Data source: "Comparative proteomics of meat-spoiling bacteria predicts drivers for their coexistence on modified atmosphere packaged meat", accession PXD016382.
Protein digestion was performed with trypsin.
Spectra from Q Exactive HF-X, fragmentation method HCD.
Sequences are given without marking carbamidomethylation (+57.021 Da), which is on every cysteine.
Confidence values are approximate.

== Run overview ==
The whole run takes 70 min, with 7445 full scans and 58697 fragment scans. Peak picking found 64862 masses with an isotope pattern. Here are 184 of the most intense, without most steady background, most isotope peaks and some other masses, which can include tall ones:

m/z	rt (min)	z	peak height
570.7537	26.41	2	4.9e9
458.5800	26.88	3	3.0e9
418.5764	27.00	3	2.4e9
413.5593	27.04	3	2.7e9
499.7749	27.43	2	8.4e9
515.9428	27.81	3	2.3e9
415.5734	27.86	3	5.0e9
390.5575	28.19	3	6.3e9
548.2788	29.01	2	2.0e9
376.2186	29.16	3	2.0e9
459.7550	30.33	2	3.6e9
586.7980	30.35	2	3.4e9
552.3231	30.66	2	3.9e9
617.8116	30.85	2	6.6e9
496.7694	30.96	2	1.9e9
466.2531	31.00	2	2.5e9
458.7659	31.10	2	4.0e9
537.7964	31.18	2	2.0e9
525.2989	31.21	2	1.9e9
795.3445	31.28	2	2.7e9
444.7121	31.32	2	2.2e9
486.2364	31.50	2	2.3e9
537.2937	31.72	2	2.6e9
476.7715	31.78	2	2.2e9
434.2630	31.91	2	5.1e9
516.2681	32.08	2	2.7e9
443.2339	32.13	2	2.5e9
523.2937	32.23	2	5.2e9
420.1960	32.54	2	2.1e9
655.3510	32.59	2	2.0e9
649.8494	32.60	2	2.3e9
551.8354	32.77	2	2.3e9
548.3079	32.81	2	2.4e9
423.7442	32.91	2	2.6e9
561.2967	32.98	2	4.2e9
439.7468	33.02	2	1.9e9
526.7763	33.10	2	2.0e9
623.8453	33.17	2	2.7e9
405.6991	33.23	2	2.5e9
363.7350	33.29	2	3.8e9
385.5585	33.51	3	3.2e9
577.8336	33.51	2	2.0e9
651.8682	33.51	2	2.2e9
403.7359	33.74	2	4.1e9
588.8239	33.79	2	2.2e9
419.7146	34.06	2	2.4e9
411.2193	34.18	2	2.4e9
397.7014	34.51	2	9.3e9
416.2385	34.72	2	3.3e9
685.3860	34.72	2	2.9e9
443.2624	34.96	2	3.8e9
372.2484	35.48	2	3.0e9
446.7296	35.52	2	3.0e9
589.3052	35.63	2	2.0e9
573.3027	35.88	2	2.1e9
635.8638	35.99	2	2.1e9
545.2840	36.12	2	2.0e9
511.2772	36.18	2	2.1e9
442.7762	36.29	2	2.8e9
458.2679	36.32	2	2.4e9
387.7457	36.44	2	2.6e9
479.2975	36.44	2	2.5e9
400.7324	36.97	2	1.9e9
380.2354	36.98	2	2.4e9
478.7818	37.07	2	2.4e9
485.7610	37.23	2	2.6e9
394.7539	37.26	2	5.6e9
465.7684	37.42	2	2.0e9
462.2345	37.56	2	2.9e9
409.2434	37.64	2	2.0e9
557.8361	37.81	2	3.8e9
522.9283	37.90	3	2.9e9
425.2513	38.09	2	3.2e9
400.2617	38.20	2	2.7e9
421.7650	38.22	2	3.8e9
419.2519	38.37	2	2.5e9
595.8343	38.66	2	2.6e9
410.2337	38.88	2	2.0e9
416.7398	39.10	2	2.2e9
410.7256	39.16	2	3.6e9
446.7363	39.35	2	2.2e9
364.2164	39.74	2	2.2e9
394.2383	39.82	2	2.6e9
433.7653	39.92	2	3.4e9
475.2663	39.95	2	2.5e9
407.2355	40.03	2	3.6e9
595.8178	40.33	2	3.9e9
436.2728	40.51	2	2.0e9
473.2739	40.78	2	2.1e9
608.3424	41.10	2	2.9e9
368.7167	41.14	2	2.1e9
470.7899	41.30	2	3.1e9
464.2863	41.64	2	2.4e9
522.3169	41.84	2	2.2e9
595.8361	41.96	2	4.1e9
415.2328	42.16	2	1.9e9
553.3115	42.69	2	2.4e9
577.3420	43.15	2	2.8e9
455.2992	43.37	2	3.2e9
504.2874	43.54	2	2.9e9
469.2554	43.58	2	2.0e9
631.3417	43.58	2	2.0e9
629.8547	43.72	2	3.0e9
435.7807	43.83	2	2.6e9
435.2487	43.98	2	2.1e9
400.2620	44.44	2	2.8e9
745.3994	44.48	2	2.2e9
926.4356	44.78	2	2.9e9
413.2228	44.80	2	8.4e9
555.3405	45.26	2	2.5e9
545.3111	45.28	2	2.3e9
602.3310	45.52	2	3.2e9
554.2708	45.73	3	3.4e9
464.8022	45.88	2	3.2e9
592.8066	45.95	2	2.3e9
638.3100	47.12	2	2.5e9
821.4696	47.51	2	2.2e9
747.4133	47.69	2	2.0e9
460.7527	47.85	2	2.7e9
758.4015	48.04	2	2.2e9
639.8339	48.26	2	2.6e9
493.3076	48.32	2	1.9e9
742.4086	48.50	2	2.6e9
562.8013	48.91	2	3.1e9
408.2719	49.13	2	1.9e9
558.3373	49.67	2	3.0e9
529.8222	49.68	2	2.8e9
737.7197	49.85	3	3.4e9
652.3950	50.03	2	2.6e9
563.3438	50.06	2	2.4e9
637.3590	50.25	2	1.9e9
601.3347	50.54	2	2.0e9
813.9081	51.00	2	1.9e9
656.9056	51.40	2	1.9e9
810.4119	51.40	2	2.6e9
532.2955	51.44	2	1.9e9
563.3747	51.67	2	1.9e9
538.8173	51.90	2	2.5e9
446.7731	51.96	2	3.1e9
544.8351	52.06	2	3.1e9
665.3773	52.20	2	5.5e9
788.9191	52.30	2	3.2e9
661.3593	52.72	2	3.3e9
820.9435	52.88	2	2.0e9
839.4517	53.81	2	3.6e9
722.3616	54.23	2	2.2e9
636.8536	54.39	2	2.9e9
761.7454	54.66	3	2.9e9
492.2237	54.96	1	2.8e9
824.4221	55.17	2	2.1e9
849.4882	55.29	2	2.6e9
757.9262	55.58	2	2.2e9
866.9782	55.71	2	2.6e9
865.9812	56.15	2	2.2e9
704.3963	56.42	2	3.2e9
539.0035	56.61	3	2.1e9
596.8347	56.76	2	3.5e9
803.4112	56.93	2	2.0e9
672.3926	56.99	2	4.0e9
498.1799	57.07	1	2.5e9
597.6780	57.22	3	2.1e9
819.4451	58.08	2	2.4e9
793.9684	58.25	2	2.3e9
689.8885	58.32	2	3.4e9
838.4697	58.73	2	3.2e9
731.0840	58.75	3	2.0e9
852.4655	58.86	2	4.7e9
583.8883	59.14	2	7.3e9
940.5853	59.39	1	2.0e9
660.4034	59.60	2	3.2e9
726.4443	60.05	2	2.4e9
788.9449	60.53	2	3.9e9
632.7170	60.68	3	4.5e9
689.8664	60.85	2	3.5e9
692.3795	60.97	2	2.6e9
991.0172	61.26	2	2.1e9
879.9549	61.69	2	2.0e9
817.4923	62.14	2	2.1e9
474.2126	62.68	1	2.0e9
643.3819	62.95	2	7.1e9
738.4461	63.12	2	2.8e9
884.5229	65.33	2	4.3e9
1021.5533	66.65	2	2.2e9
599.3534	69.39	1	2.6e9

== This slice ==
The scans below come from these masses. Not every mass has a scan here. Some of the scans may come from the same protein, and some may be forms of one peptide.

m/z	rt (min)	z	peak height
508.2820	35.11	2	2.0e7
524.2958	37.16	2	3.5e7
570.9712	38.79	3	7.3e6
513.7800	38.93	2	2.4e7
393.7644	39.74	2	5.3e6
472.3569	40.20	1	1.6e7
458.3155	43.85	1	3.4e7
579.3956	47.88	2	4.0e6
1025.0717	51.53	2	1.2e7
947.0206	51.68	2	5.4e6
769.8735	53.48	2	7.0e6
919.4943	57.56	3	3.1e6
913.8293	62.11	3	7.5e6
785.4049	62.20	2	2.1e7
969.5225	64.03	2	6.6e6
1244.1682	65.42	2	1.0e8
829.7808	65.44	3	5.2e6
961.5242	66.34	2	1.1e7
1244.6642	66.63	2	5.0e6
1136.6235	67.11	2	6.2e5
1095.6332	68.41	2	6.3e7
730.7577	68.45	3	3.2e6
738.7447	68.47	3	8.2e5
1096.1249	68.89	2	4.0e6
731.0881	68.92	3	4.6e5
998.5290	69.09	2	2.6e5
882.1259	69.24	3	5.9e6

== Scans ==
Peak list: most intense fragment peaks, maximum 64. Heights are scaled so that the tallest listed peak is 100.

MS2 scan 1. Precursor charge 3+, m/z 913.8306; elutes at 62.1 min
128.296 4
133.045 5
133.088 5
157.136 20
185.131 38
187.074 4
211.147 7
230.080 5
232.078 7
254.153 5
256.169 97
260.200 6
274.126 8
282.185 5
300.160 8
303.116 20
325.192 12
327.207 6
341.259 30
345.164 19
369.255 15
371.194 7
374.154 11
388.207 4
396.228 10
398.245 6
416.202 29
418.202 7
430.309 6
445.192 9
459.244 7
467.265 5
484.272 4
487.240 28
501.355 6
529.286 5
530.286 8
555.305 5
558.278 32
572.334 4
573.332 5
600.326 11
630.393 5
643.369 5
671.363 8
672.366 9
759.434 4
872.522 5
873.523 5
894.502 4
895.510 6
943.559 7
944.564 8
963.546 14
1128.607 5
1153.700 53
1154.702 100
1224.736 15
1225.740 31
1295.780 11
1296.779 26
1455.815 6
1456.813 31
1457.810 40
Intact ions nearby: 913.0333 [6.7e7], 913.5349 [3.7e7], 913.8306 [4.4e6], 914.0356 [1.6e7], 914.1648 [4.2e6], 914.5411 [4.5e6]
Matches:
#1 GELALNVQQNHSIQLMPAIQYLMK [60%]
Protein: tRNA (Adenosine(37)-N6)-threonylcarbamoyltransferase complex dimerization subunit type 1 TsaB (tsaB, A0A1D2L2W7), if the peptide is right
Explained peaks: 963.546 (y8) | 300.160 (b3) | 371.194 (b4) | 1128.607 (y19++) | 759.434 (y13-H2O++) | 484.272 (b5) | 187.074 (b2)

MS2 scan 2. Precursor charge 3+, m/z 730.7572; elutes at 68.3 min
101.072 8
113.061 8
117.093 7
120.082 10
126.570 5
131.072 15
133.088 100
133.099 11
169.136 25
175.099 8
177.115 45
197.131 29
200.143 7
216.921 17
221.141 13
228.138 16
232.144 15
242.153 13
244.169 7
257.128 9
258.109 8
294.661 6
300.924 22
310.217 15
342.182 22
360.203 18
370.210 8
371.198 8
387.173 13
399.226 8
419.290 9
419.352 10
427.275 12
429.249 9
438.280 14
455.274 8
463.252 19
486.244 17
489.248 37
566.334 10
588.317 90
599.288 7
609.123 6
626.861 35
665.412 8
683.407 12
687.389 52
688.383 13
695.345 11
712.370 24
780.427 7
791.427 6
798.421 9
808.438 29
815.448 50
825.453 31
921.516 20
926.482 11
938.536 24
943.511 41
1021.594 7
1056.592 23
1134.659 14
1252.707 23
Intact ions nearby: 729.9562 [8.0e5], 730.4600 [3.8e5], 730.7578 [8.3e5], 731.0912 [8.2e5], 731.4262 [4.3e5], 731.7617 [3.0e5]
Matches:
#1 INNIQEILPVLQQVVEQGR [99%]
Protein: Chaperonin GroEL (groL, A0A1D2LTB7)
Explained peaks: 588.317 (y5) | 687.389 (y6) | 815.448 (y7) | 943.511 (y8) | 489.248 (y4) | 626.861 (y11++) | 825.453 (b7) | 197.131 (int(PV)) | 808.438 (b7-NH3) | 169.136 (int(PV-CO)) | 712.370 (b6) | 938.536 (b8) | 1056.592 (y9) | 1252.707 (y11) | 342.182 (b3) | 921.516 (b8-NH3) | 463.252 (y8-H2O++) | 360.203 (y3) | 228.138 (b2) | 310.217 (int(LPV)) | 232.144 (y2) | 1134.659 (b10) | 242.153 (int(IQ)) | 427.275 (a4) | 683.407 (y12++) | 926.482 (y8-NH3) | 695.345 (b6-NH3) | 566.334 (int(PVLQQ)) | 257.128 (int(QQ)) | 798.421 (y7-NH3) | 371.198 (int(IQE)) | 258.109 (int(QE)) | 370.210 (int(LQQ)) | 455.274 (b4) | 101.072 (immonium Q) | 399.226 (y7-H2O++) | 200.143 (a2) | 294.661 (y5++)

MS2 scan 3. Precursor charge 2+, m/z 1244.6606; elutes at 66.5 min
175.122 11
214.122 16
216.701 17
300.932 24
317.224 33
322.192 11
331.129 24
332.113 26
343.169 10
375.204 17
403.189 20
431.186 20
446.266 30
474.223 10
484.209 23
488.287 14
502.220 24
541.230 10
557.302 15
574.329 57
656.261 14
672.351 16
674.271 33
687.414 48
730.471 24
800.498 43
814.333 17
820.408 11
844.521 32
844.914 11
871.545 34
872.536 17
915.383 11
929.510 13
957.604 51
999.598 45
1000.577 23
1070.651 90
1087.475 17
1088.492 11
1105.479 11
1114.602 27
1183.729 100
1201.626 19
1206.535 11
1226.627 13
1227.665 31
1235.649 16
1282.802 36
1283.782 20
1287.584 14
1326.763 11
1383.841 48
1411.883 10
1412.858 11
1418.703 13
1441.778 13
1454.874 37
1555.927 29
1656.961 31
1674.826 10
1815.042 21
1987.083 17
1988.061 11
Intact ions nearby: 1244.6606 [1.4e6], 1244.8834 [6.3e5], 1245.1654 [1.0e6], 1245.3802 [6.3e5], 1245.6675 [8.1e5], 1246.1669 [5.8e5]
Matches:
#1 TN[Deamidated]DVAGDGTTTATVLAQALIQEGLK [95%]
Protein: Chaperonin GroEL (groL, A0A1D2LTB7)
Explained peaks: 1183.729 (y11) | 574.329 (y5) | 1383.841 (y13) | 687.414 (y6) | 999.598 (y9) | 800.498 (y7) | 1454.874 (y14) | 1282.802 (y12) | 871.545 (y8) | 674.271 (b7) | 317.224 (y3) | 1656.961 (y16) | 446.266 (y4) | 1555.927 (y15) | 332.113 (b3) | 331.129 (int(GDGT)) | 502.220 (b5) | 484.209 (b5-H2O) | 1815.042 (y18) | 403.189 (a4) | 431.186 (b4) | 814.333 (b9-H2O) | 1987.083 (y20) | 1087.475 (b12-H2O) | 1235.649 (precursor-H2O++) | 557.302 (y5-NH3) | 656.261 (b7-H2O) | 1287.584 (b14-H2O) | 1206.535 (b13) | 915.383 (b10-H2O) | 1105.479 (b12) | 541.230 (b6-H2O) | 474.223 (a5)

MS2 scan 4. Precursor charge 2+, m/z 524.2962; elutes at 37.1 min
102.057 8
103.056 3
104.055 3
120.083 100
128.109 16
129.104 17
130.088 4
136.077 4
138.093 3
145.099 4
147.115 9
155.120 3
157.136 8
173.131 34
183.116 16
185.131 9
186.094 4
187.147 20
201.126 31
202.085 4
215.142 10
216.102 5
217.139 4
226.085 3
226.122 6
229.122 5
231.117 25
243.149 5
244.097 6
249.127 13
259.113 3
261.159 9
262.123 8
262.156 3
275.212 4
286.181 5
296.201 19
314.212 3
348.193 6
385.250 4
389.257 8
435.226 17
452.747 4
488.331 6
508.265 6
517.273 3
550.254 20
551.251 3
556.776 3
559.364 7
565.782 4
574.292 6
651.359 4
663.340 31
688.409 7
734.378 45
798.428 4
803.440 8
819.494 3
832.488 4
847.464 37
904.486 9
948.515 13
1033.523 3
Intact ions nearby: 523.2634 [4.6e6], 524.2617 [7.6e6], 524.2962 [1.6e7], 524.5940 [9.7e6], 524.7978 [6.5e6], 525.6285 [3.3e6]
Matches:
#1 VTLAIDSSNK [99%]
Protein: tRNA (Adenosine(37)-N6)-threonylcarbamoyltransferase complex dimerization subunit type 1 TsaB (tsaB, A0A1D2L2W7)
Explained peaks: 734.378 (y7) | 847.464 (y8) | 173.131 (a2) | 201.126 (b2) | 663.340 (y6) | 187.147 (int(TL-CO)) | 550.254 (y5) | 296.201 (b3-H2O) | 129.104 (y1-H2O) | 435.226 (y4) | 183.116 (b2-H2O) | 948.515 (y9) | 215.142 (int(TL)) | 185.131 (int(LA)) | 147.115 (y1) | 261.159 (y2) | 157.136 (int(LA-CO)) | 348.193 (y3) | 286.181 (int(TLA)) | 243.149 (y2-H2O) | 229.122 (int(ID)) | 385.250 (b4) | 130.088 (y1-NH3) | 202.085 (int(SN)) | 314.212 (b3)
Further peaks fit a co-eluting peptide: EFFNETDEAVNKK (3+, m/z 524.26): 275.212 (y2) | 389.257 (y3) | 559.364 (y5) | 688.409 (y6) | 803.440 (y7) | 904.486 (y8)

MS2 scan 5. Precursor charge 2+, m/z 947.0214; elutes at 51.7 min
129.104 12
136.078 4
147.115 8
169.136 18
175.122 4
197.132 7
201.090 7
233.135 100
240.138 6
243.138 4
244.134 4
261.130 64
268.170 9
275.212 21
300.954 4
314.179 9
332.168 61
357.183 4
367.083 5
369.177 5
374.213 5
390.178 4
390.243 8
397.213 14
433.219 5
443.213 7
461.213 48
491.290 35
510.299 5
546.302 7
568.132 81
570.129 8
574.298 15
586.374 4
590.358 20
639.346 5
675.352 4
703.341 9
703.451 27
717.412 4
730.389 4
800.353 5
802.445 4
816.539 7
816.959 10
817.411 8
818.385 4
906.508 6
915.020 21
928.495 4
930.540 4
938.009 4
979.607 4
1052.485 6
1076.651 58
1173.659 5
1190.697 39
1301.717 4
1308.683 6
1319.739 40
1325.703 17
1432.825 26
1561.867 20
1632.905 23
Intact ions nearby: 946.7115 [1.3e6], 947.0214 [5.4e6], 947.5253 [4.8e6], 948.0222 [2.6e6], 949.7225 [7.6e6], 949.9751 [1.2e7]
Matches:
#1 M[Oxidation]IAELENPYILVTDKK [99%]
Protein: Chaperonin GroEL (groL, A0A1D2LTB7)
Explained peaks: 233.135 (a2) | 261.130 (b2) | 332.168 (b3) | 1076.651 (y9) | 461.213 (b4) | 1319.739 (y11) | 1190.697 (y10) | 491.290 (y4) | 703.451 (y6) | 1432.825 (y12) | 1632.905 (y14) | 275.212 (y2) | 915.020 (precursor-CH4SO++) | 1561.867 (y13) | 590.358 (y5) | 574.298 (b5) | 397.213 (b4-CH4SO) | 129.104 (y1-H2O) | 816.959 (y14++) | 268.170 (b3-CH4SO) | 703.341 (b6) | 390.243 (y3) | 147.115 (y1) | 546.302 (a5) | 201.090 (int(AE)) | 197.132 (b2-CH4SO) | 639.346 (b6-CH4SO) | 433.219 (a4) | 510.299 (b5-CH4SO) | 1173.659 (y10-NH3) | 800.353 (b7-NH3) | 374.213 (int(PYI)) | 938.009 (precursor-H2O++) | 244.134 (int(DK)) | 243.138 (int(EL)) | 136.078 (immonium Y) | 1301.717 (y11-H2O) | 675.352 (a6) | 357.183 (int(LEN))

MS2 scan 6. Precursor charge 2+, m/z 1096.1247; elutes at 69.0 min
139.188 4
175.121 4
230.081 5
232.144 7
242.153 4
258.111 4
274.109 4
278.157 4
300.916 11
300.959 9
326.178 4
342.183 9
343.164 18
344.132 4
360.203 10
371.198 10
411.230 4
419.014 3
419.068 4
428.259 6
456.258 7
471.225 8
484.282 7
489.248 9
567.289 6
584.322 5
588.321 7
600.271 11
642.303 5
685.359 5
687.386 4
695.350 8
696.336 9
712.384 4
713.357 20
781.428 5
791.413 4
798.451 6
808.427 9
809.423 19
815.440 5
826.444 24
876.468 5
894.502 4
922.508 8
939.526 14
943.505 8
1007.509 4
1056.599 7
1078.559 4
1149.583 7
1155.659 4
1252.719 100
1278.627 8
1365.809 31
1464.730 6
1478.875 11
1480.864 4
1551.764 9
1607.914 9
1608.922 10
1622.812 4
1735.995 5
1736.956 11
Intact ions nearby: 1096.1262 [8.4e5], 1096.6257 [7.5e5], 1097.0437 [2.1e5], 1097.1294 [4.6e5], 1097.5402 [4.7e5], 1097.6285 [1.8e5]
Against scan 2, this peptide measures about 0.99 Da heavier. The peaks in common include scan 2's y3, y4, y5, y6, y7, y8, y9 and y11. Shifted by that mass: scan 2's b3 to 343.164, b4 to 456.258, b6 to 713.357, b7 to 826.444, b8 to 939.526.
Matches:
#1 IN[Deamidated]NIQEILPVLQQVVEQGR [60%]
#2 INN[Deamidated]IQEILPVLQQVVEQGR [40%]
Protein: Chaperonin GroEL (groL, A0A1D2LTB7)
Explained peaks, assuming the first: 1252.719 (y11) | 1365.809 (y12) | 826.444 (b7) | 713.357 (b6) | 809.423 (b7-NH3) | 343.164 (b3) | 939.526 (b8) | 1478.875 (y13) | 360.203 (y3) | 1608.922 (y14 iso1) | 371.198 (int(IQE)) | 696.336 (b6-NH3) | 489.248 (y4) | 1607.914 (y14) | 808.427 (b7-H2O) | 922.508 (b8-NH3) | 943.505 (y8) | 695.350 (b6-H2O) | 471.225 (int(N[Deamidated]NIQ)) | 1056.599 (y9) | 484.282 (int(IQEI)) | 232.144 (y2) | 456.258 (b4) | 588.321 (y5) | 798.451 (a7) | 428.259 (a4) | 567.289 (b5-NH3) | 230.081 (int(N[Deamidated]N)) | 584.322 (b5) | 815.440 (y7) | 685.359 (a6) | 1735.995 (y15) | 258.111 (int(QE)) | 687.386 (y6) | 242.153 (int(IQ)) | 175.121 (y1) | 1155.659 (y10)

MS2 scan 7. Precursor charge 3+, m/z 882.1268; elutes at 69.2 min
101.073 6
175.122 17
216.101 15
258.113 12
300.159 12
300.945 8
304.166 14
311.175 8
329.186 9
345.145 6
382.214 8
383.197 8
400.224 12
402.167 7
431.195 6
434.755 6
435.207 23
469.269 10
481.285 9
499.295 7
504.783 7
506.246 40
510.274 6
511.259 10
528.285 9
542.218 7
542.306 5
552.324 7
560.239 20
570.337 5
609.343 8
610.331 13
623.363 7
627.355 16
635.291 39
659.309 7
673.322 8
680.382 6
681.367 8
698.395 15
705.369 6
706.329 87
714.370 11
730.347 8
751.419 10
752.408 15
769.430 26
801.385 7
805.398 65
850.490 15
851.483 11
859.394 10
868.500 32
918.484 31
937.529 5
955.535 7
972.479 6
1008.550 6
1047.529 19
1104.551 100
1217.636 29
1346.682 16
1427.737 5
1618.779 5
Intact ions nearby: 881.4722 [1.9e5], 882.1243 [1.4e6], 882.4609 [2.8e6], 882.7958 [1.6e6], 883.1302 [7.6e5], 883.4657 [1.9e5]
Matches:
#1 QSIAQVAAVSAGSQEIGELVAEAMER [99%]
Protein: Chaperonin GroEL (groL, A0A1D2LTB7)
Explained peaks: 1104.551 (y10) | 706.329 (y6) | 805.398 (y7) | 506.246 (y4) | 635.291 (y5) | 868.500 (b9) | 918.484 (y8) | 1217.636 (y11) | 769.430 (b8) | 435.207 (y3) | 1047.529 (y9) | 175.122 (y1) | 627.355 (b6) | 1346.682 (y12) | 850.490 (b9-H2O) | 216.101 (b2) | 698.395 (b7) | 752.408 (b8-NH3) | 304.166 (y2) | 610.331 (b6-NH3) | 400.224 (b4) | 300.159 (int(EIG)) | 258.113 (int(QE)) | 751.419 (b8-H2O) | 511.259 (b5-NH3) | 528.285 (b5) | 329.186 (b3) | 609.343 (b6-H2O) | 383.197 (b4-NH3) | 681.367 (b7-NH3) | 382.214 (b4-H2O) | 311.175 (b3-H2O) | 402.167 (int(GSQE)) | 801.385 (y15-NH3++) | 955.535 (b10) | 680.382 (b7-H2O) | 510.274 (b5-H2O) | 345.145 (int(SQE)) | 101.073 (a1) | 1427.737 (b15) | 937.529 (b10-H2O)

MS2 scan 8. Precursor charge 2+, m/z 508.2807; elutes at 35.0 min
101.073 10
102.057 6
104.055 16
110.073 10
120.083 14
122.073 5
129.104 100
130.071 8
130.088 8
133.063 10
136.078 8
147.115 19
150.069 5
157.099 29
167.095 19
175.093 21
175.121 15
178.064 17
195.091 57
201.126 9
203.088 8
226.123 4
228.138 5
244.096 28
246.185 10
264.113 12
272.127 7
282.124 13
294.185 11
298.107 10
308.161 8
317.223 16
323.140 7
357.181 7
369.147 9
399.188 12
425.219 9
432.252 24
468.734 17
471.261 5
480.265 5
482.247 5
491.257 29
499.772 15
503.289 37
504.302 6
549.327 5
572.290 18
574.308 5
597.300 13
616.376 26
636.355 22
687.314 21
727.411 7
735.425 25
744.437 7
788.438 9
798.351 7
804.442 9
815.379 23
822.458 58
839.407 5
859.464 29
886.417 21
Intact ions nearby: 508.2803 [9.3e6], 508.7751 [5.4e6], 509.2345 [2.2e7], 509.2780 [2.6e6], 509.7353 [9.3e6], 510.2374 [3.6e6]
Matches:
#1 GVDQLAN[Deamidated]AVK [99%]
Protein: Chaperonin GroEL (groL, A0A1D2LTB7)
Explained peaks: 129.104 (a2) | 503.289 (y5) | 859.464 (y8) | 157.099 (b2) | 616.376 (y6) | 432.252 (y4) | 147.115 (y1) | 317.223 (y3) | 499.772 (precursor-NH3++) | 101.073 (immonium Q) | 246.185 (y2) | 130.088 (y1-NH3) | 357.181 (int(DQL)) | 727.411 (y7-NH3) | 272.127 (b3) | 744.437 (y7) | 471.261 (y9-NH3++)

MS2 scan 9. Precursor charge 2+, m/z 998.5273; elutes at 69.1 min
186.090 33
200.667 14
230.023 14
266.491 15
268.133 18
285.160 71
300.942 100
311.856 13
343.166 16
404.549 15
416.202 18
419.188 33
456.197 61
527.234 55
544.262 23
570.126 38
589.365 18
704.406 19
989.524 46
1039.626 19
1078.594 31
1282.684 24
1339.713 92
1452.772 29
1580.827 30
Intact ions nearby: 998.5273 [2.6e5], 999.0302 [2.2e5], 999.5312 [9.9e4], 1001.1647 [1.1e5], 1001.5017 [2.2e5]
Matches:
#1 QGVMGAIGGFGGLFDLSELK [90%]
Protein: Phosphoribosylformylglycinamidine cyclo-ligase (purM, A0A1D2LE39)
Explained peaks: 1339.713 (y13) | 285.160 (b3) | 456.197 (b5-NH3) | 527.234 (b6-NH3) | 989.524 (precursor-H2O++) | 186.090 (b2) | 1078.594 (y10) | 1282.684 (y12) | 544.262 (b6) | 268.133 (b3-NH3) | 416.202 (b4) | 589.365 (y5)

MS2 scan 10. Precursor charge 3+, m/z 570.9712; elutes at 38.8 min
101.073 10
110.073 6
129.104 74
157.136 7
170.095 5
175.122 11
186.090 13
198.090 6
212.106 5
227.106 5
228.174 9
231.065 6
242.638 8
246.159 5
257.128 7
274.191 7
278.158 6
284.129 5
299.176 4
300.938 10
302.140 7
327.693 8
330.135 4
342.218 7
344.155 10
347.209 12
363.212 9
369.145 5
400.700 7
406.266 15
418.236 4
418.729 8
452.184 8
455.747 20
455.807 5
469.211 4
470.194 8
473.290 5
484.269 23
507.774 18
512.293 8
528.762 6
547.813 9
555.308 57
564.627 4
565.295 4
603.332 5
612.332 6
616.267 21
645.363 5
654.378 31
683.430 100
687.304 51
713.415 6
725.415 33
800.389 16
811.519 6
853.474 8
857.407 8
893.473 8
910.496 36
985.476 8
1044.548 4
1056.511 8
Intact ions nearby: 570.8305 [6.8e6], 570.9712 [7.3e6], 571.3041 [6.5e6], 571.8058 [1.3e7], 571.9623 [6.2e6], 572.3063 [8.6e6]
Matches: none found

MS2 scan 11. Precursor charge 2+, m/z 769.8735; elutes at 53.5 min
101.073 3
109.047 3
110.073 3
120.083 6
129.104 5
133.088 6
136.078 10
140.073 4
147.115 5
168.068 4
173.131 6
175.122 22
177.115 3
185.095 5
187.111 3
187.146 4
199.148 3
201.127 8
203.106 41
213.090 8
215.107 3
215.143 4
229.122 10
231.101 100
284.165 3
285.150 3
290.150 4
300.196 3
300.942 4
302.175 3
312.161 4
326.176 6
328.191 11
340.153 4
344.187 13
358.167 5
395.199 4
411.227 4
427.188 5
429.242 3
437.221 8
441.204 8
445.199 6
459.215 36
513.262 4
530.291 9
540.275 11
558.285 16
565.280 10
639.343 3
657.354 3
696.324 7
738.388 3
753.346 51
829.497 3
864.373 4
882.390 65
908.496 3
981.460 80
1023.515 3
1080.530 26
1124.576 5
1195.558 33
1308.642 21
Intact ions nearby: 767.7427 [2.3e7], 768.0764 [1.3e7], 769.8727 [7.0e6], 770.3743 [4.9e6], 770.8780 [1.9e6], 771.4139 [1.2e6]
Matches:
#1 TELDVVEGMQFDR [99%]
Protein: Chaperonin GroEL (groL, A0A1D2LTB7)
Explained peaks: 231.101 (b2) | 981.460 (y8) | 882.390 (y7) | 753.346 (y6) | 203.106 (a2) | 459.215 (b4) | 1195.558 (y10) | 1080.530 (y9) | 175.122 (y1) | 1308.642 (y11) | 558.285 (b5) | 344.187 (b3) | 328.191 (int(LDV)) | 540.275 (b5-H2O) | 229.122 (int(LD)) | 565.280 (y4) | 530.291 (a5) | 441.204 (b4-H2O) | 201.127 (int(LD-CO)) | 437.221 (y3) | 213.090 (b2-H2O) | 696.324 (y5) | 326.176 (b3-H2O) | 120.083 (immonium F) | 358.167 (int(ELD)) | 340.153 (int(ELD-H2O)) | 864.373 (y7-H2O) | 290.150 (y2) | 187.111 (int(DV-CO)) | 215.107 (int(DV)) | 199.148 (int(VV)) | 657.354 (b6) | 639.343 (b6-H2O) | 101.073 (immonium Q)

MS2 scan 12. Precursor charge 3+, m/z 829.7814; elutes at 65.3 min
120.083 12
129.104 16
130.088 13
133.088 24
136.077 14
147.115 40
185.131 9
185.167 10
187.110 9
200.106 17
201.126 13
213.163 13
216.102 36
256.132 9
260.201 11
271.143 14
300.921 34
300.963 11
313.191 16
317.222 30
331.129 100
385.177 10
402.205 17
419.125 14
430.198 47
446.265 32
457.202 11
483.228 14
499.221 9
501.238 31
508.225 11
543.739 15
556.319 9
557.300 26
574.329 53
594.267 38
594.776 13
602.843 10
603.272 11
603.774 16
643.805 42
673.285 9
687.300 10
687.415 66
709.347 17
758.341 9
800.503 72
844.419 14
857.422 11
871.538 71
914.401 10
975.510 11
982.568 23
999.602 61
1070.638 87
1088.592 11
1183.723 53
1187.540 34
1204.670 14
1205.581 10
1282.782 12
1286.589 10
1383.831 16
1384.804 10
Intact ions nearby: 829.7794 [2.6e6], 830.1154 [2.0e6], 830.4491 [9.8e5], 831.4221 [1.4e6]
Against scan 3, the neutral mass is about 0.98 Da lighter. Shared peaks include that scan's y5, y6, y7, y8, y9, y11, y12 and y13. Shifted by that mass: scan 3's b3 to 331.129, b4 to 430.198, b5 to 501.238, b7 to 673.285.
Matches:
#1 TNDVAGDGTTTATVLAQALIQEGLK [99%]
Protein: Chaperonin GroEL (groL, A0A1D2LTB7)
Explained peaks: 331.129 (b3) | 1070.638 (y10) | 800.503 (y7) | 871.538 (y8) | 687.415 (y6) | 999.602 (y9) | 1183.723 (y11) | 574.329 (y5) | 430.198 (b4) | 147.115 (y1) | 216.102 (b2) | 1187.540 (b13-H2O) | 446.265 (y4) | 501.238 (b5) | 317.222 (y3) | 557.300 (y5-NH3) | 982.568 (y9-NH3) | 402.205 (a4) | 200.106 (int(AQ)) | 313.191 (int(LAQ)) | 129.104 (y1-H2O) | 1383.831 (y13) | 483.228 (b5-H2O) | 271.143 (int(AQA)) | 130.088 (y1-NH3) | 201.126 (int(TV)) | 213.163 (int(VL)) | 1282.782 (y12) | 260.201 (y2) | 185.167 (int(VL-CO)) | 1286.589 (b14-H2O) | 914.401 (b10-H2O) | 556.319 (y5-H2O) | 185.131 (int(LA)) | 673.285 (b7)

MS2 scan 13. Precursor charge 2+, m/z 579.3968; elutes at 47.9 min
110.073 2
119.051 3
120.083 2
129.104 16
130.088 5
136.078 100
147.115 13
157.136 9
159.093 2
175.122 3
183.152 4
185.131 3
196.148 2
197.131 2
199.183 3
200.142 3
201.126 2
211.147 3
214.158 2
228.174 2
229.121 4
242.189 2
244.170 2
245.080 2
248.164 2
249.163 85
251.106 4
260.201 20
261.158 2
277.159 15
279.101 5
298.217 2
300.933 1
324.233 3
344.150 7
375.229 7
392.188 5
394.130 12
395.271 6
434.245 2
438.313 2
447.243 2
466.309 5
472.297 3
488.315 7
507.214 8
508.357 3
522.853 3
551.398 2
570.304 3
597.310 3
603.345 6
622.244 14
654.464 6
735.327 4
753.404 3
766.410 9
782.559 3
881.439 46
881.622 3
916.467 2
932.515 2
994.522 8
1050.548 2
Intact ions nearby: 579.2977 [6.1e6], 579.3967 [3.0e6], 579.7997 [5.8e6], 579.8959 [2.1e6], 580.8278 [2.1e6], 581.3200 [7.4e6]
Matches:
#1 IYVKPILALK [98%]
Protein: Phosphoribosylformylglycinamidine cyclo-ligase (purM, A0A1D2LE39)
Explained peaks: 136.078 (immonium Y) | 249.163 (a2) | 260.201 (y2) | 129.104 (y1-H2O) | 277.159 (b2) | 147.115 (y1) | 157.136 (int(LA-CO)) | 654.464 (y6) | 395.271 (int(PILA)) | 130.088 (y1-NH3) | 183.152 (int(PI-CO)) | 211.147 (int(PI)) | 324.233 (int(PIL)) | 185.131 (int(LA)) | 782.559 (y7) | 522.853 (y9++) | 508.357 (int(PILAL)) | 228.174 (int(VK)) | 438.313 (int(VKPI)) | 242.189 (y2-H2O) | 298.217 (int(ILA))
Further peaks fit a co-eluting peptide: YIDYDLDIK (2+, m/z 579.30): 375.229 (y3) | 392.188 (b3) | 488.315 (y4) | 603.345 (y5) | 766.410 (y6) | 881.439 (y7) | 994.522 (y8)

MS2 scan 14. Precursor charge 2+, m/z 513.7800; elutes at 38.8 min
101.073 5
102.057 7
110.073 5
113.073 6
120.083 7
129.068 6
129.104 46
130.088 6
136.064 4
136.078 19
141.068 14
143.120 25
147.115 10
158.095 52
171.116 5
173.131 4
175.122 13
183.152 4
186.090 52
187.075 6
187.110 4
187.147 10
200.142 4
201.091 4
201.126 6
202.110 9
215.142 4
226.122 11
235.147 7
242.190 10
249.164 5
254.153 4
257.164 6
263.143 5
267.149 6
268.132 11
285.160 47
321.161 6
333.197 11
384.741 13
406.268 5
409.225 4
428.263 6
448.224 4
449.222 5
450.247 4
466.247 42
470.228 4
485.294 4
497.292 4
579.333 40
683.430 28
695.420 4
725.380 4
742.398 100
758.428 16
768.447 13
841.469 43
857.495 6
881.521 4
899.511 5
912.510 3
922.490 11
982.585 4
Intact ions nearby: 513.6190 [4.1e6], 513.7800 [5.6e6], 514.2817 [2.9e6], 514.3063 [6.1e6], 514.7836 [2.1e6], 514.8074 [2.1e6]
Matches:
#1 NAVYIGAYR [99%]
Protein: tRNA (Adenosine(37)-N6)-threonylcarbamoyltransferase complex dimerization subunit type 1 TsaB (tsaB, A0A1D2L2W7)
Explained peaks: 742.398 (y6) | 186.090 (b2) | 158.095 (a2) | 285.160 (b3) | 841.469 (y7) | 466.247 (y4) | 579.333 (y5) | 143.120 (int(AV-CO)) | 136.078 (immonium Y) | 175.122 (y1) | 268.132 (b3-NH3) | 235.147 (int(VY-CO)) | 129.068 (int(GA)) | 257.164 (a3) | 267.149 (b3-H2O) | 321.161 (y2-NH3) | 101.073 (int(GA-CO)) | 449.222 (y4-NH3) | 263.143 (int(VY)) | 171.116 (int(AV)) | 448.224 (b4) | 409.225 (y3) | 912.510 (y8)

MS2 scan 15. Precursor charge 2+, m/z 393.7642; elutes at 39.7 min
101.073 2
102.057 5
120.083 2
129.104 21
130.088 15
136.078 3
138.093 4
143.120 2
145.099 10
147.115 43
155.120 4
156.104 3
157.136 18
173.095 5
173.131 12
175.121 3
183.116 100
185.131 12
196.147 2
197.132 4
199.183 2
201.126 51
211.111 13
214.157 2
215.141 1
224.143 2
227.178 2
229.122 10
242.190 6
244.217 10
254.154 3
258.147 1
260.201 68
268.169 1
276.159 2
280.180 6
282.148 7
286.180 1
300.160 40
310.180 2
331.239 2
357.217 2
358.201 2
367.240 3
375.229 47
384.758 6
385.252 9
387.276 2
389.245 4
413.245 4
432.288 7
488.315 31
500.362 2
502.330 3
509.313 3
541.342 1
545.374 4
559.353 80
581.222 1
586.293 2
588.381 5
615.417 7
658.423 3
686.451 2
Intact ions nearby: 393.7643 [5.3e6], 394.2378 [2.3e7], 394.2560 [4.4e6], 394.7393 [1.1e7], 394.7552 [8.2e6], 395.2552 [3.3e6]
Matches:
#1 KLVAEVK [50%]
#2 LIALIDK via the M+1 peak [10%]
#3 KVLEAVK [5%]
Explained peaks, assuming the first: 375.229 (y3) | 147.115 (y1) | 129.104 (y1-H2O) | 130.088 (y1-NH3) | 385.252 (precursor-NH3++) | 384.758 (precursor-H2O++) | 242.190 (b2) | 102.057 (immonium E) | 658.423 (y6) | 358.201 (y3-NH3) | 357.217 (y3-H2O) | 541.342 (b5)

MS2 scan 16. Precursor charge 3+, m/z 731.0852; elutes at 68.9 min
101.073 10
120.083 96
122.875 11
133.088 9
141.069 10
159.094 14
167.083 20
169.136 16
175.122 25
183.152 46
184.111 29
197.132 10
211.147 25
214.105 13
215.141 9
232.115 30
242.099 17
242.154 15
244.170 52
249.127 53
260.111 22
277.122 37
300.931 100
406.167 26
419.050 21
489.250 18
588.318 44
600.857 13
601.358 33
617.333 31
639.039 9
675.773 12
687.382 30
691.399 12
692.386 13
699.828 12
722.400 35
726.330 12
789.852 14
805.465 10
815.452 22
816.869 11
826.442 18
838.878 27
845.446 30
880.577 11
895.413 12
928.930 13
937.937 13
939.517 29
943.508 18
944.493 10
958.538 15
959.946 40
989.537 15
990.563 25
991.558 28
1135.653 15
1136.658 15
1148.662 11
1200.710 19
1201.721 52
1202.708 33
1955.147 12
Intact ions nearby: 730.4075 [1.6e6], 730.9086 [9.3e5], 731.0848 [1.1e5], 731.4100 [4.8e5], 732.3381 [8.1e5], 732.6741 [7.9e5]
Against scan 2, the neutral mass is about 0.98 Da heavier. The peaks in common include scan 2's y4, y5, y6, y7 and y8. Shifted by that mass: scan 2's b7 to 826.442, b10 to 1135.653.
Matches:
#1 IN[Deamidated]NIQEILPVLQQVVEQGR [55%]
#2 INN[Deamidated]IQEILPVLQQVVEQGR [25%]
#3 INNIQ[Deamidated]EILPVLQQVVEQGR [5%]
Protein: Chaperonin GroEL (groL, A0A1D2LTB7)
Explained peaks, assuming the first: 588.318 (y5) | 687.382 (y6) | 175.122 (y1) | 815.452 (y7) | 489.250 (y4) | 826.442 (b7) | 943.508 (y8) | 1136.658 (b10 iso1) | 1135.653 (b10) | 101.073 (immonium Q)

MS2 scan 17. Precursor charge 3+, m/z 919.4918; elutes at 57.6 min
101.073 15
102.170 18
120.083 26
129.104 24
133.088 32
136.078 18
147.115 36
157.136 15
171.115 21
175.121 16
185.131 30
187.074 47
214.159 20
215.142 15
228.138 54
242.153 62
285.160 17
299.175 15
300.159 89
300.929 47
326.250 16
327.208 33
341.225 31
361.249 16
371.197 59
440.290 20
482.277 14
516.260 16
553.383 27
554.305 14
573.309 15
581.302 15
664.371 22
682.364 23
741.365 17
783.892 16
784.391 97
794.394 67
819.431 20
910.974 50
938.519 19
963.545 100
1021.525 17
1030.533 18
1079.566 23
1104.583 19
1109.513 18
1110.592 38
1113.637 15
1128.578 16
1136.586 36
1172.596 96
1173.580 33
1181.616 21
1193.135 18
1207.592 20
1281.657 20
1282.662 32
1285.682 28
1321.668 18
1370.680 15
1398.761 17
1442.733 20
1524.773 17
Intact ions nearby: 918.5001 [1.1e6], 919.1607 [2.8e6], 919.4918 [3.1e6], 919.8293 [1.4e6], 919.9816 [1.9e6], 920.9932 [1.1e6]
Matches:
#1 GELALNVQQNHSIQLM[Oxidation]PAIQYLMK via the M+1 peak [85%]
Protein: tRNA (Adenosine(37)-N6)-threonylcarbamoyltransferase complex dimerization subunit type 1 TsaB (tsaB, A0A1D2L2W7)
Explained peaks: 963.545 (y8) | 300.159 (b3) | 371.197 (b4) | 187.074 (b2) | 1110.592 (y9) | 147.115 (y1) | 1136.586 (y19++) | 327.208 (int(LNV)) | 129.104 (y1-H2O) | 682.364 (y5) | 1079.566 (y18++) | 1193.135 (y20++) | 136.078 (immonium Y) | 1021.525 (y17-NH3++) | 299.175 (int(ALN)) | 573.309 (int(PAIQY)) | 101.073 (immonium Q) | 581.302 (b6-NH3) | 554.305 (y4) | 482.277 (y8++)

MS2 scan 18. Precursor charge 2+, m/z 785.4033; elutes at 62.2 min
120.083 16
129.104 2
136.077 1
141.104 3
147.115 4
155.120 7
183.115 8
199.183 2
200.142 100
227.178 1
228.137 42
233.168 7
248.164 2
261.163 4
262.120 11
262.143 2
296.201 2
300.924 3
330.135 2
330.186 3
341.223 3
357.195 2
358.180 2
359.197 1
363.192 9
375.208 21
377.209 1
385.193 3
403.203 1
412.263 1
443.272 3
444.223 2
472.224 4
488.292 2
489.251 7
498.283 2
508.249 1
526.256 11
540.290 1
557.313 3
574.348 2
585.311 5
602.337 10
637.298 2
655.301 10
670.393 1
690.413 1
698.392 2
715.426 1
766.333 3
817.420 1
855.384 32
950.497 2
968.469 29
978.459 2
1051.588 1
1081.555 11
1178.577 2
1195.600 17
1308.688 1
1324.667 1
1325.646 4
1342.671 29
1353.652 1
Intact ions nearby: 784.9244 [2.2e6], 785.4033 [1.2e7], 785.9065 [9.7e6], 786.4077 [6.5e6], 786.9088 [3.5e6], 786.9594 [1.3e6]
Matches:
#1 NIFNLLAEEYTDK [99%]
Protein: Uncharacterized protein (BTBSAS_10055, A0A1D2KV13)
Explained peaks: 200.142 (a2) | 228.137 (b2) | 855.384 (y7) | 968.469 (y8) | 1342.671 (y11) | 375.208 (b3) | 1195.600 (y10) | 120.083 (immonium F) | 526.256 (y4) | 1081.555 (y9) | 262.120 (int(FN)) | 602.337 (b5) | 655.301 (y5) | 363.192 (y3) | 489.251 (b4) | 233.168 (int(IF-CO)) | 585.311 (b5-NH3) | 261.163 (int(IF)) | 472.224 (b4-NH3) | 1325.646 (y11-NH3) | 147.115 (y1) | 766.333 (y6-H2O) | 341.223 (int(NLL)) | 129.104 (y1-H2O) | 488.292 (int(IFNL)) | 357.195 (b3-H2O) | 358.180 (b3-NH3) | 199.183 (int(LL-CO)) | 262.143 (y2) | 1178.577 (y10-NH3) | 330.135 (int(AEE)) | 698.392 (b6-NH3) | 508.249 (y4-H2O) | 1324.667 (y11-H2O) | 715.426 (b6) | 227.178 (int(LL)) | 136.077 (immonium Y) | 412.263 (int(NLLA))

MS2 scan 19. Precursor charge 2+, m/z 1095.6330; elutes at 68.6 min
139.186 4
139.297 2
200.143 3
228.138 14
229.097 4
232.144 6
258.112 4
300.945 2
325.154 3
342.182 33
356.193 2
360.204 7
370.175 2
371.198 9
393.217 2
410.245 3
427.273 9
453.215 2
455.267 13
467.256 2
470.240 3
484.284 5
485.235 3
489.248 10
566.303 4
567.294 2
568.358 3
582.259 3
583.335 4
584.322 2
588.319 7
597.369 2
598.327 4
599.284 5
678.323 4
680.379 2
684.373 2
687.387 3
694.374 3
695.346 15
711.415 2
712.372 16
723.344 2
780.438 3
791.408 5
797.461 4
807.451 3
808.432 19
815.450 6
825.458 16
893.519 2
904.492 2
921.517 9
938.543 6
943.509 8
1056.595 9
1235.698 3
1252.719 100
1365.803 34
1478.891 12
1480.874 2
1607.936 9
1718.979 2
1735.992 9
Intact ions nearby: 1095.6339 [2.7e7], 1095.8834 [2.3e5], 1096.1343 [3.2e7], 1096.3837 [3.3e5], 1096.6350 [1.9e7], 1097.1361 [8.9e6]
The same neutral mass as scan 2, at another charge and at about the same time. The peaks in common include that scan's y3, y4, y5, y6, y7, y8, y9 and y11.
Matches:
#1 INNIQEILPVLQQVVEQGR [99%]
Protein: Chaperonin GroEL (groL, A0A1D2LTB7)
Explained peaks: 1252.719 (y11) | 1365.803 (y12) | 342.182 (b3) | 808.432 (b7-NH3) | 712.372 (b6) | 825.458 (b7) | 695.346 (b6-NH3) | 228.138 (b2) | 455.267 (b4) | 1478.891 (y13) | 489.248 (y4) | 1056.595 (y9) | 1735.992 (y15) | 1607.936 (y14) | 921.517 (b8-NH3) | 427.273 (a4) | 371.198 (int(IQE)) | 943.509 (y8) | 588.319 (y5) | 360.204 (y3) | 938.543 (b8) | 232.144 (y2) | 815.450 (y7) | 484.284 (int(IQEI)) | 229.097 (int(NN)) | 258.112 (int(QE)) | 566.303 (b5-NH3) | 797.461 (a7) | 687.387 (y6) | 470.240 (int(NNIQ)) | 200.143 (a2) | 325.154 (b3-NH3) | 807.451 (b7-H2O) | 1235.698 (y11-NH3) | 684.373 (a6) | 1718.979 (y15-NH3)

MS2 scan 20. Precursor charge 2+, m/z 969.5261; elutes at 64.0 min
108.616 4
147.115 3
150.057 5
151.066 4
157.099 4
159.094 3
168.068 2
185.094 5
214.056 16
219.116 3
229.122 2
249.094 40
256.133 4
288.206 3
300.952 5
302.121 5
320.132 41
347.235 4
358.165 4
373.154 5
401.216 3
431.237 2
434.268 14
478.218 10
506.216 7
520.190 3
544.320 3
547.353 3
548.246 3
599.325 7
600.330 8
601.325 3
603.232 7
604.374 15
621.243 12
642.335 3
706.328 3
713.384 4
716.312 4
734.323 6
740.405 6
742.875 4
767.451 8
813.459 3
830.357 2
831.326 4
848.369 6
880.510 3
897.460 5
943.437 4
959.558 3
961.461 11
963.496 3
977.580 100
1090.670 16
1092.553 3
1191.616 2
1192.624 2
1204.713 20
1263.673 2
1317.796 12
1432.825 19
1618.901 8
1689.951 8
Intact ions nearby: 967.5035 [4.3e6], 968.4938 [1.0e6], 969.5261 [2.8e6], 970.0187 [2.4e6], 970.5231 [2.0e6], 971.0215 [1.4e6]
Matches:
#1 TM[Oxidation]AWDLNIPLYGISSLK [90%]
Protein: tRNA (Adenosine(37)-N6)-threonylcarbamoyltransferase complex dimerization subunit type 1 TsaB (tsaB, A0A1D2L2W7)
Explained peaks: 977.580 (y9) | 320.132 (b3) | 249.094 (b2) | 1204.713 (y11) | 1432.825 (y13) | 1090.670 (y10) | 604.374 (y6) | 434.268 (y4) | 1317.796 (y12) | 621.243 (b5) | 961.461 (b8) | 478.218 (a4) | 767.451 (y7) | 1689.951 (y15) | 1618.901 (y14) | 506.216 (b4) | 603.232 (b5-H2O) | 848.369 (b7) | 734.323 (b6) | 302.121 (b3-H2O) | 897.460 (b8-CH4SO) | 373.154 (int(AWD)) | 185.094 (b2-CH4SO) | 256.133 (b3-CH4SO) | 943.437 (b8-H2O) | 347.235 (y3) | 716.312 (b6-H2O) | 544.320 (int(PLYGI)) | 547.353 (y5) | 520.190 (int(M[Oxidation]AWD)) | 159.094 (immonium W) | 959.558 (y9-H2O) | 147.115 (y1) | 830.357 (b7-H2O) | 431.237 (int(PLYG)) | 229.122 (int(DL))

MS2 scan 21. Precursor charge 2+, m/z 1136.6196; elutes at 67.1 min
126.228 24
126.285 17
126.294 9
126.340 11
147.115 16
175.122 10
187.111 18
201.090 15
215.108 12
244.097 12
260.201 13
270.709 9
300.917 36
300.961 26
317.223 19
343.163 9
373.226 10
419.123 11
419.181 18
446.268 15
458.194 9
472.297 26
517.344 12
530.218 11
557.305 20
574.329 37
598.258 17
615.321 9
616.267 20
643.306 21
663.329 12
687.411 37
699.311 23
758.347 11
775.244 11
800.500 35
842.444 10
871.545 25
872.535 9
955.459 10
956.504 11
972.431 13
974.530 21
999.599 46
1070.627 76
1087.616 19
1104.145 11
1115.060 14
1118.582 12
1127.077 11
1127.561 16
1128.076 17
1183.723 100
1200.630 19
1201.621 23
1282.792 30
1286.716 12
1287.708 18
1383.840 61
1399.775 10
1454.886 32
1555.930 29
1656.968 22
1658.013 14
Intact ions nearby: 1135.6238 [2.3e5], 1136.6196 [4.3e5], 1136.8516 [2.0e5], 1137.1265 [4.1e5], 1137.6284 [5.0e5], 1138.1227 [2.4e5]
Against scan 12, the neutral mass is about 215.10 Da lighter. Recurring here: that scan's y6, y7, y8, y9, y10, y11, y12 and y13. Moved by the same mass: that scan's b7 to 458.194 (b5 here).
Matches:
#1 DVAGDGTTTATVLAQALIQEGLK [99%]
Protein: Chaperonin GroEL (groL, A0A1D2LTB7)
Explained peaks: 1183.723 (y11) | 1070.627 (y10) | 1383.840 (y13) | 999.599 (y9) | 574.329 (y5) | 687.411 (y6) | 800.500 (y7) | 1454.886 (y14) | 1282.792 (y12) | 1555.930 (y15) | 871.545 (y8) | 699.311 (b8-H2O) | 1656.968 (y16) | 616.267 (b7) | 557.305 (y5-NH3) | 317.223 (y3) | 187.111 (a2) | 598.258 (b7-H2O) | 147.115 (y1) | 446.268 (y4) | 260.201 (y2) | 215.108 (b2) | 244.097 (int(AGD)) | 343.163 (b4) | 458.194 (b5)

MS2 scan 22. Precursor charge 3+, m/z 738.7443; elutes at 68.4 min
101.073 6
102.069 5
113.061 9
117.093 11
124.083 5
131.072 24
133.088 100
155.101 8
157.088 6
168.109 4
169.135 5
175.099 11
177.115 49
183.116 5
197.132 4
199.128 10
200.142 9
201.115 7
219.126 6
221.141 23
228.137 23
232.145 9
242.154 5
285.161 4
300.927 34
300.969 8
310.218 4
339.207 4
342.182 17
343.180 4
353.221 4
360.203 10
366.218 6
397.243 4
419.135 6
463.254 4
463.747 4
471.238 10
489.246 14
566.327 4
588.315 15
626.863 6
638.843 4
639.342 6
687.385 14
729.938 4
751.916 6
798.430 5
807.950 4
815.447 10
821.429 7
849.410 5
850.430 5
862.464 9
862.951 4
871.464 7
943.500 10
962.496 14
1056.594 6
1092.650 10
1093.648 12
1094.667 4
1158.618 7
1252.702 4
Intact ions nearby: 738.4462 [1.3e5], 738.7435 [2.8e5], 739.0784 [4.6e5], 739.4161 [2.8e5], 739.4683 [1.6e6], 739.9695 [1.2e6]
Relative to scan 19, this peptide measures about 23.96 Da heavier. Recurring here: that scan's y3, y4, y5, y6, y7, y8, y9 and y11. Moved by the same mass: scan 19's b7 to 849.410, b8 to 962.496.
Matches:
#1 INNIQEILPVLQQVVEQGR, carrying an aluminium ion in place of three protons (+23.958 Da) at an undetermined site [90%]
Protein: Chaperonin GroEL (groL, A0A1D2LTB7)
Explained peaks: 228.137 (b2) | 342.182 (b3) | 588.315 (y5) | 489.246 (y4) | 687.385 (y6) | 962.496 (b8) | 815.447 (y7) | 471.238 (y4-H2O) | 360.203 (y3) | 943.500 (y8) | 232.145 (y2) | 200.142 (a2) | 871.464 (y15-H2O++) | 1158.618 (b10) | 1056.594 (y9) | 101.073 (immonium Q) | 626.863 (y11++) | 849.410 (b7) | 798.430 (y7-NH3) | 1252.702 (y11) | 310.218 (int(LPV)) | 343.180 (y3-NH3) | 463.747 (y8-NH3++) | 463.254 (y8-H2O++)

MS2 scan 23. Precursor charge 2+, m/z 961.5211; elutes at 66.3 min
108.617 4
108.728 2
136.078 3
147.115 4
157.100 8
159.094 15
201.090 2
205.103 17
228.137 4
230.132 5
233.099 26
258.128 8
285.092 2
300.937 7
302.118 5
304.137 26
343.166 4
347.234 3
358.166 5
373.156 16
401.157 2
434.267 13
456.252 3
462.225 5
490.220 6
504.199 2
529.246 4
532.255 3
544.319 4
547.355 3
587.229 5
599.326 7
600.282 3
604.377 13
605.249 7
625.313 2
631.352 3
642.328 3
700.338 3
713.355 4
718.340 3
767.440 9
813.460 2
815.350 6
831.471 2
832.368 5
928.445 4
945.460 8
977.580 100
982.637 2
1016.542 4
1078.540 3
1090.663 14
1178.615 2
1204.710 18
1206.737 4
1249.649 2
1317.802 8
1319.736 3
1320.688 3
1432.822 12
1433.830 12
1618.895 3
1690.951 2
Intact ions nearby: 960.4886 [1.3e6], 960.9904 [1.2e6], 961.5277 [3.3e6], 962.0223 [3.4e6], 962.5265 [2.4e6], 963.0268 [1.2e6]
Relative to scan 20, this peptide measures about 16.01 Da lighter. Recurring here: that scan's y6, y7, y9, y10, y11, y12, y13 and y14. Moved by the same mass: scan 20's b7 to 832.368, b8 to 945.460.
Matches:
#1 TMAWDLNIPLYGISSLK [99%]
Protein: tRNA (Adenosine(37)-N6)-threonylcarbamoyltransferase complex dimerization subunit type 1 TsaB (tsaB, A0A1D2L2W7)
Explained peaks: 977.580 (y9) | 233.099 (b2) | 304.137 (b3) | 1204.710 (y11) | 205.103 (a2) | 373.156 (int(AWD)) | 159.094 (immonium W) | 1090.663 (y10) | 434.267 (y4) | 604.377 (y6) | 1432.822 (y13) | 1433.830 (y13 iso1) | 767.440 (y7) | 945.460 (b8) | 258.128 (int(AW)) | 1317.802 (y12) | 605.249 (b5) | 815.350 (b7-NH3) | 490.220 (b4) | 587.229 (b5-H2O) | 462.225 (a4) | 832.368 (b7) | 302.118 (int(WD)) | 230.132 (int(AW-CO)) | 544.319 (int(PLYGI)) | 529.246 (int(WDLN)) | 928.445 (b8-NH3) | 147.115 (y1) | 343.166 (int(DLN)) | 228.137 (int(LN)) | 718.340 (b6) | 136.078 (immonium Y) | 347.234 (y3) | 631.352 (int(PLYGIS)) | 456.252 (int(DLNI)) | 547.355 (y5) | 1618.895 (y14) | 504.199 (int(MAWD))

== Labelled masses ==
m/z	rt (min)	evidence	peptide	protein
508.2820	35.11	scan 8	GVDQLAN[Deamidated]AVK	groL
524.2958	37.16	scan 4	VTLAIDSSNK	tsaB
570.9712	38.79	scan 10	no label	-
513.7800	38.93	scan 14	NAVYIGAYR	tsaB
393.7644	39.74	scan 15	KLVAEVK (uncertain)	-
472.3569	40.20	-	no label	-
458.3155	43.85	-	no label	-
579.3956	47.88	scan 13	IYVKPILALK	purM
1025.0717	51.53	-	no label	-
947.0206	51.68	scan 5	M[Oxidation]IAELENPYILVTDKK	groL
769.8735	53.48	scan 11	TELDVVEGMQFDR	groL
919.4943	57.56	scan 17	GELALNVQQNHSIQLM[Oxidation]PAIQYLMK via the M+1 peak	tsaB
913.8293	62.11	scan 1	GELALNVQQNHSIQLMPAIQYLMK (uncertain)	tsaB, if the peptide is right
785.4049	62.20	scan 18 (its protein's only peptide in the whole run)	NIFNLLAEEYTDK	Uncharacterized protein (A0A1D2KV13) (rests on one peptide)
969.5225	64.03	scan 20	TM[Oxidation]AWDLNIPLYGISSLK	tsaB
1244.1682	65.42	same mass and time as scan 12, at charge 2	TNDVAGDGTTTATVLAQALIQEGLK	groL
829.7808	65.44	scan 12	TNDVAGDGTTTATVLAQALIQEGLK	groL
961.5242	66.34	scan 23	TMAWDLNIPLYGISSLK	tsaB
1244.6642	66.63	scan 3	TN[Deamidated]DVAGDGTTTATVLAQALIQEGLK	groL
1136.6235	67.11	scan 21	DVAGDGTTTATVLAQALIQEGLK	groL
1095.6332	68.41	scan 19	INNIQEILPVLQQVVEQGR	groL
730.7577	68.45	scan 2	INNIQEILPVLQQVVEQGR	groL
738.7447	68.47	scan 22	INNIQEILPVLQQVVEQGR and an aluminium ion in place of three protons (+23.958 Da), position not fixed by the fragments	groL
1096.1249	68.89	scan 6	IN[Deamidated]NIQEILPVLQQVVEQGR (site uncertain)	groL
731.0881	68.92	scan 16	IN[Deamidated]NIQEILPVLQQVVEQGR (site uncertain)	groL
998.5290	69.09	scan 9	QGVMGAIGGFGGLFDLSELK	purM
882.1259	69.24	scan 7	QSIAQVAAVSAGSQEIGELVAEAMER	groL

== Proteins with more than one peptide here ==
- Scans 2, 3, 5, 6, 7, 8, 11, 12, 16, 19, 21 and 22: 7 peptides of Chaperonin GroEL (groL, A0A1D2LTB7). These scans cover residues 18-27, 80-104, 141-166, 183-195 and 209-243 of its 542 residues.
- Scans 4, 14, 17, 20 and 23: 4 peptides of tRNA (Adenosine(37)-N6)-threonylcarbamoyltransferase complex dimerization subunit type 1 TsaB (tsaB, A0A1D2L2W7). These scans cover residues 2-11, 25-48, 81-97 and 119-127 of its 234 residues. Scan 1 may belong here too.
- Scans 9 and 13: 2 peptides of Phosphoribosylformylglycinamidine cyclo-ligase (purM, A0A1D2LE39). These scans cover residues 33-52 and 228-237 of its 346 residues.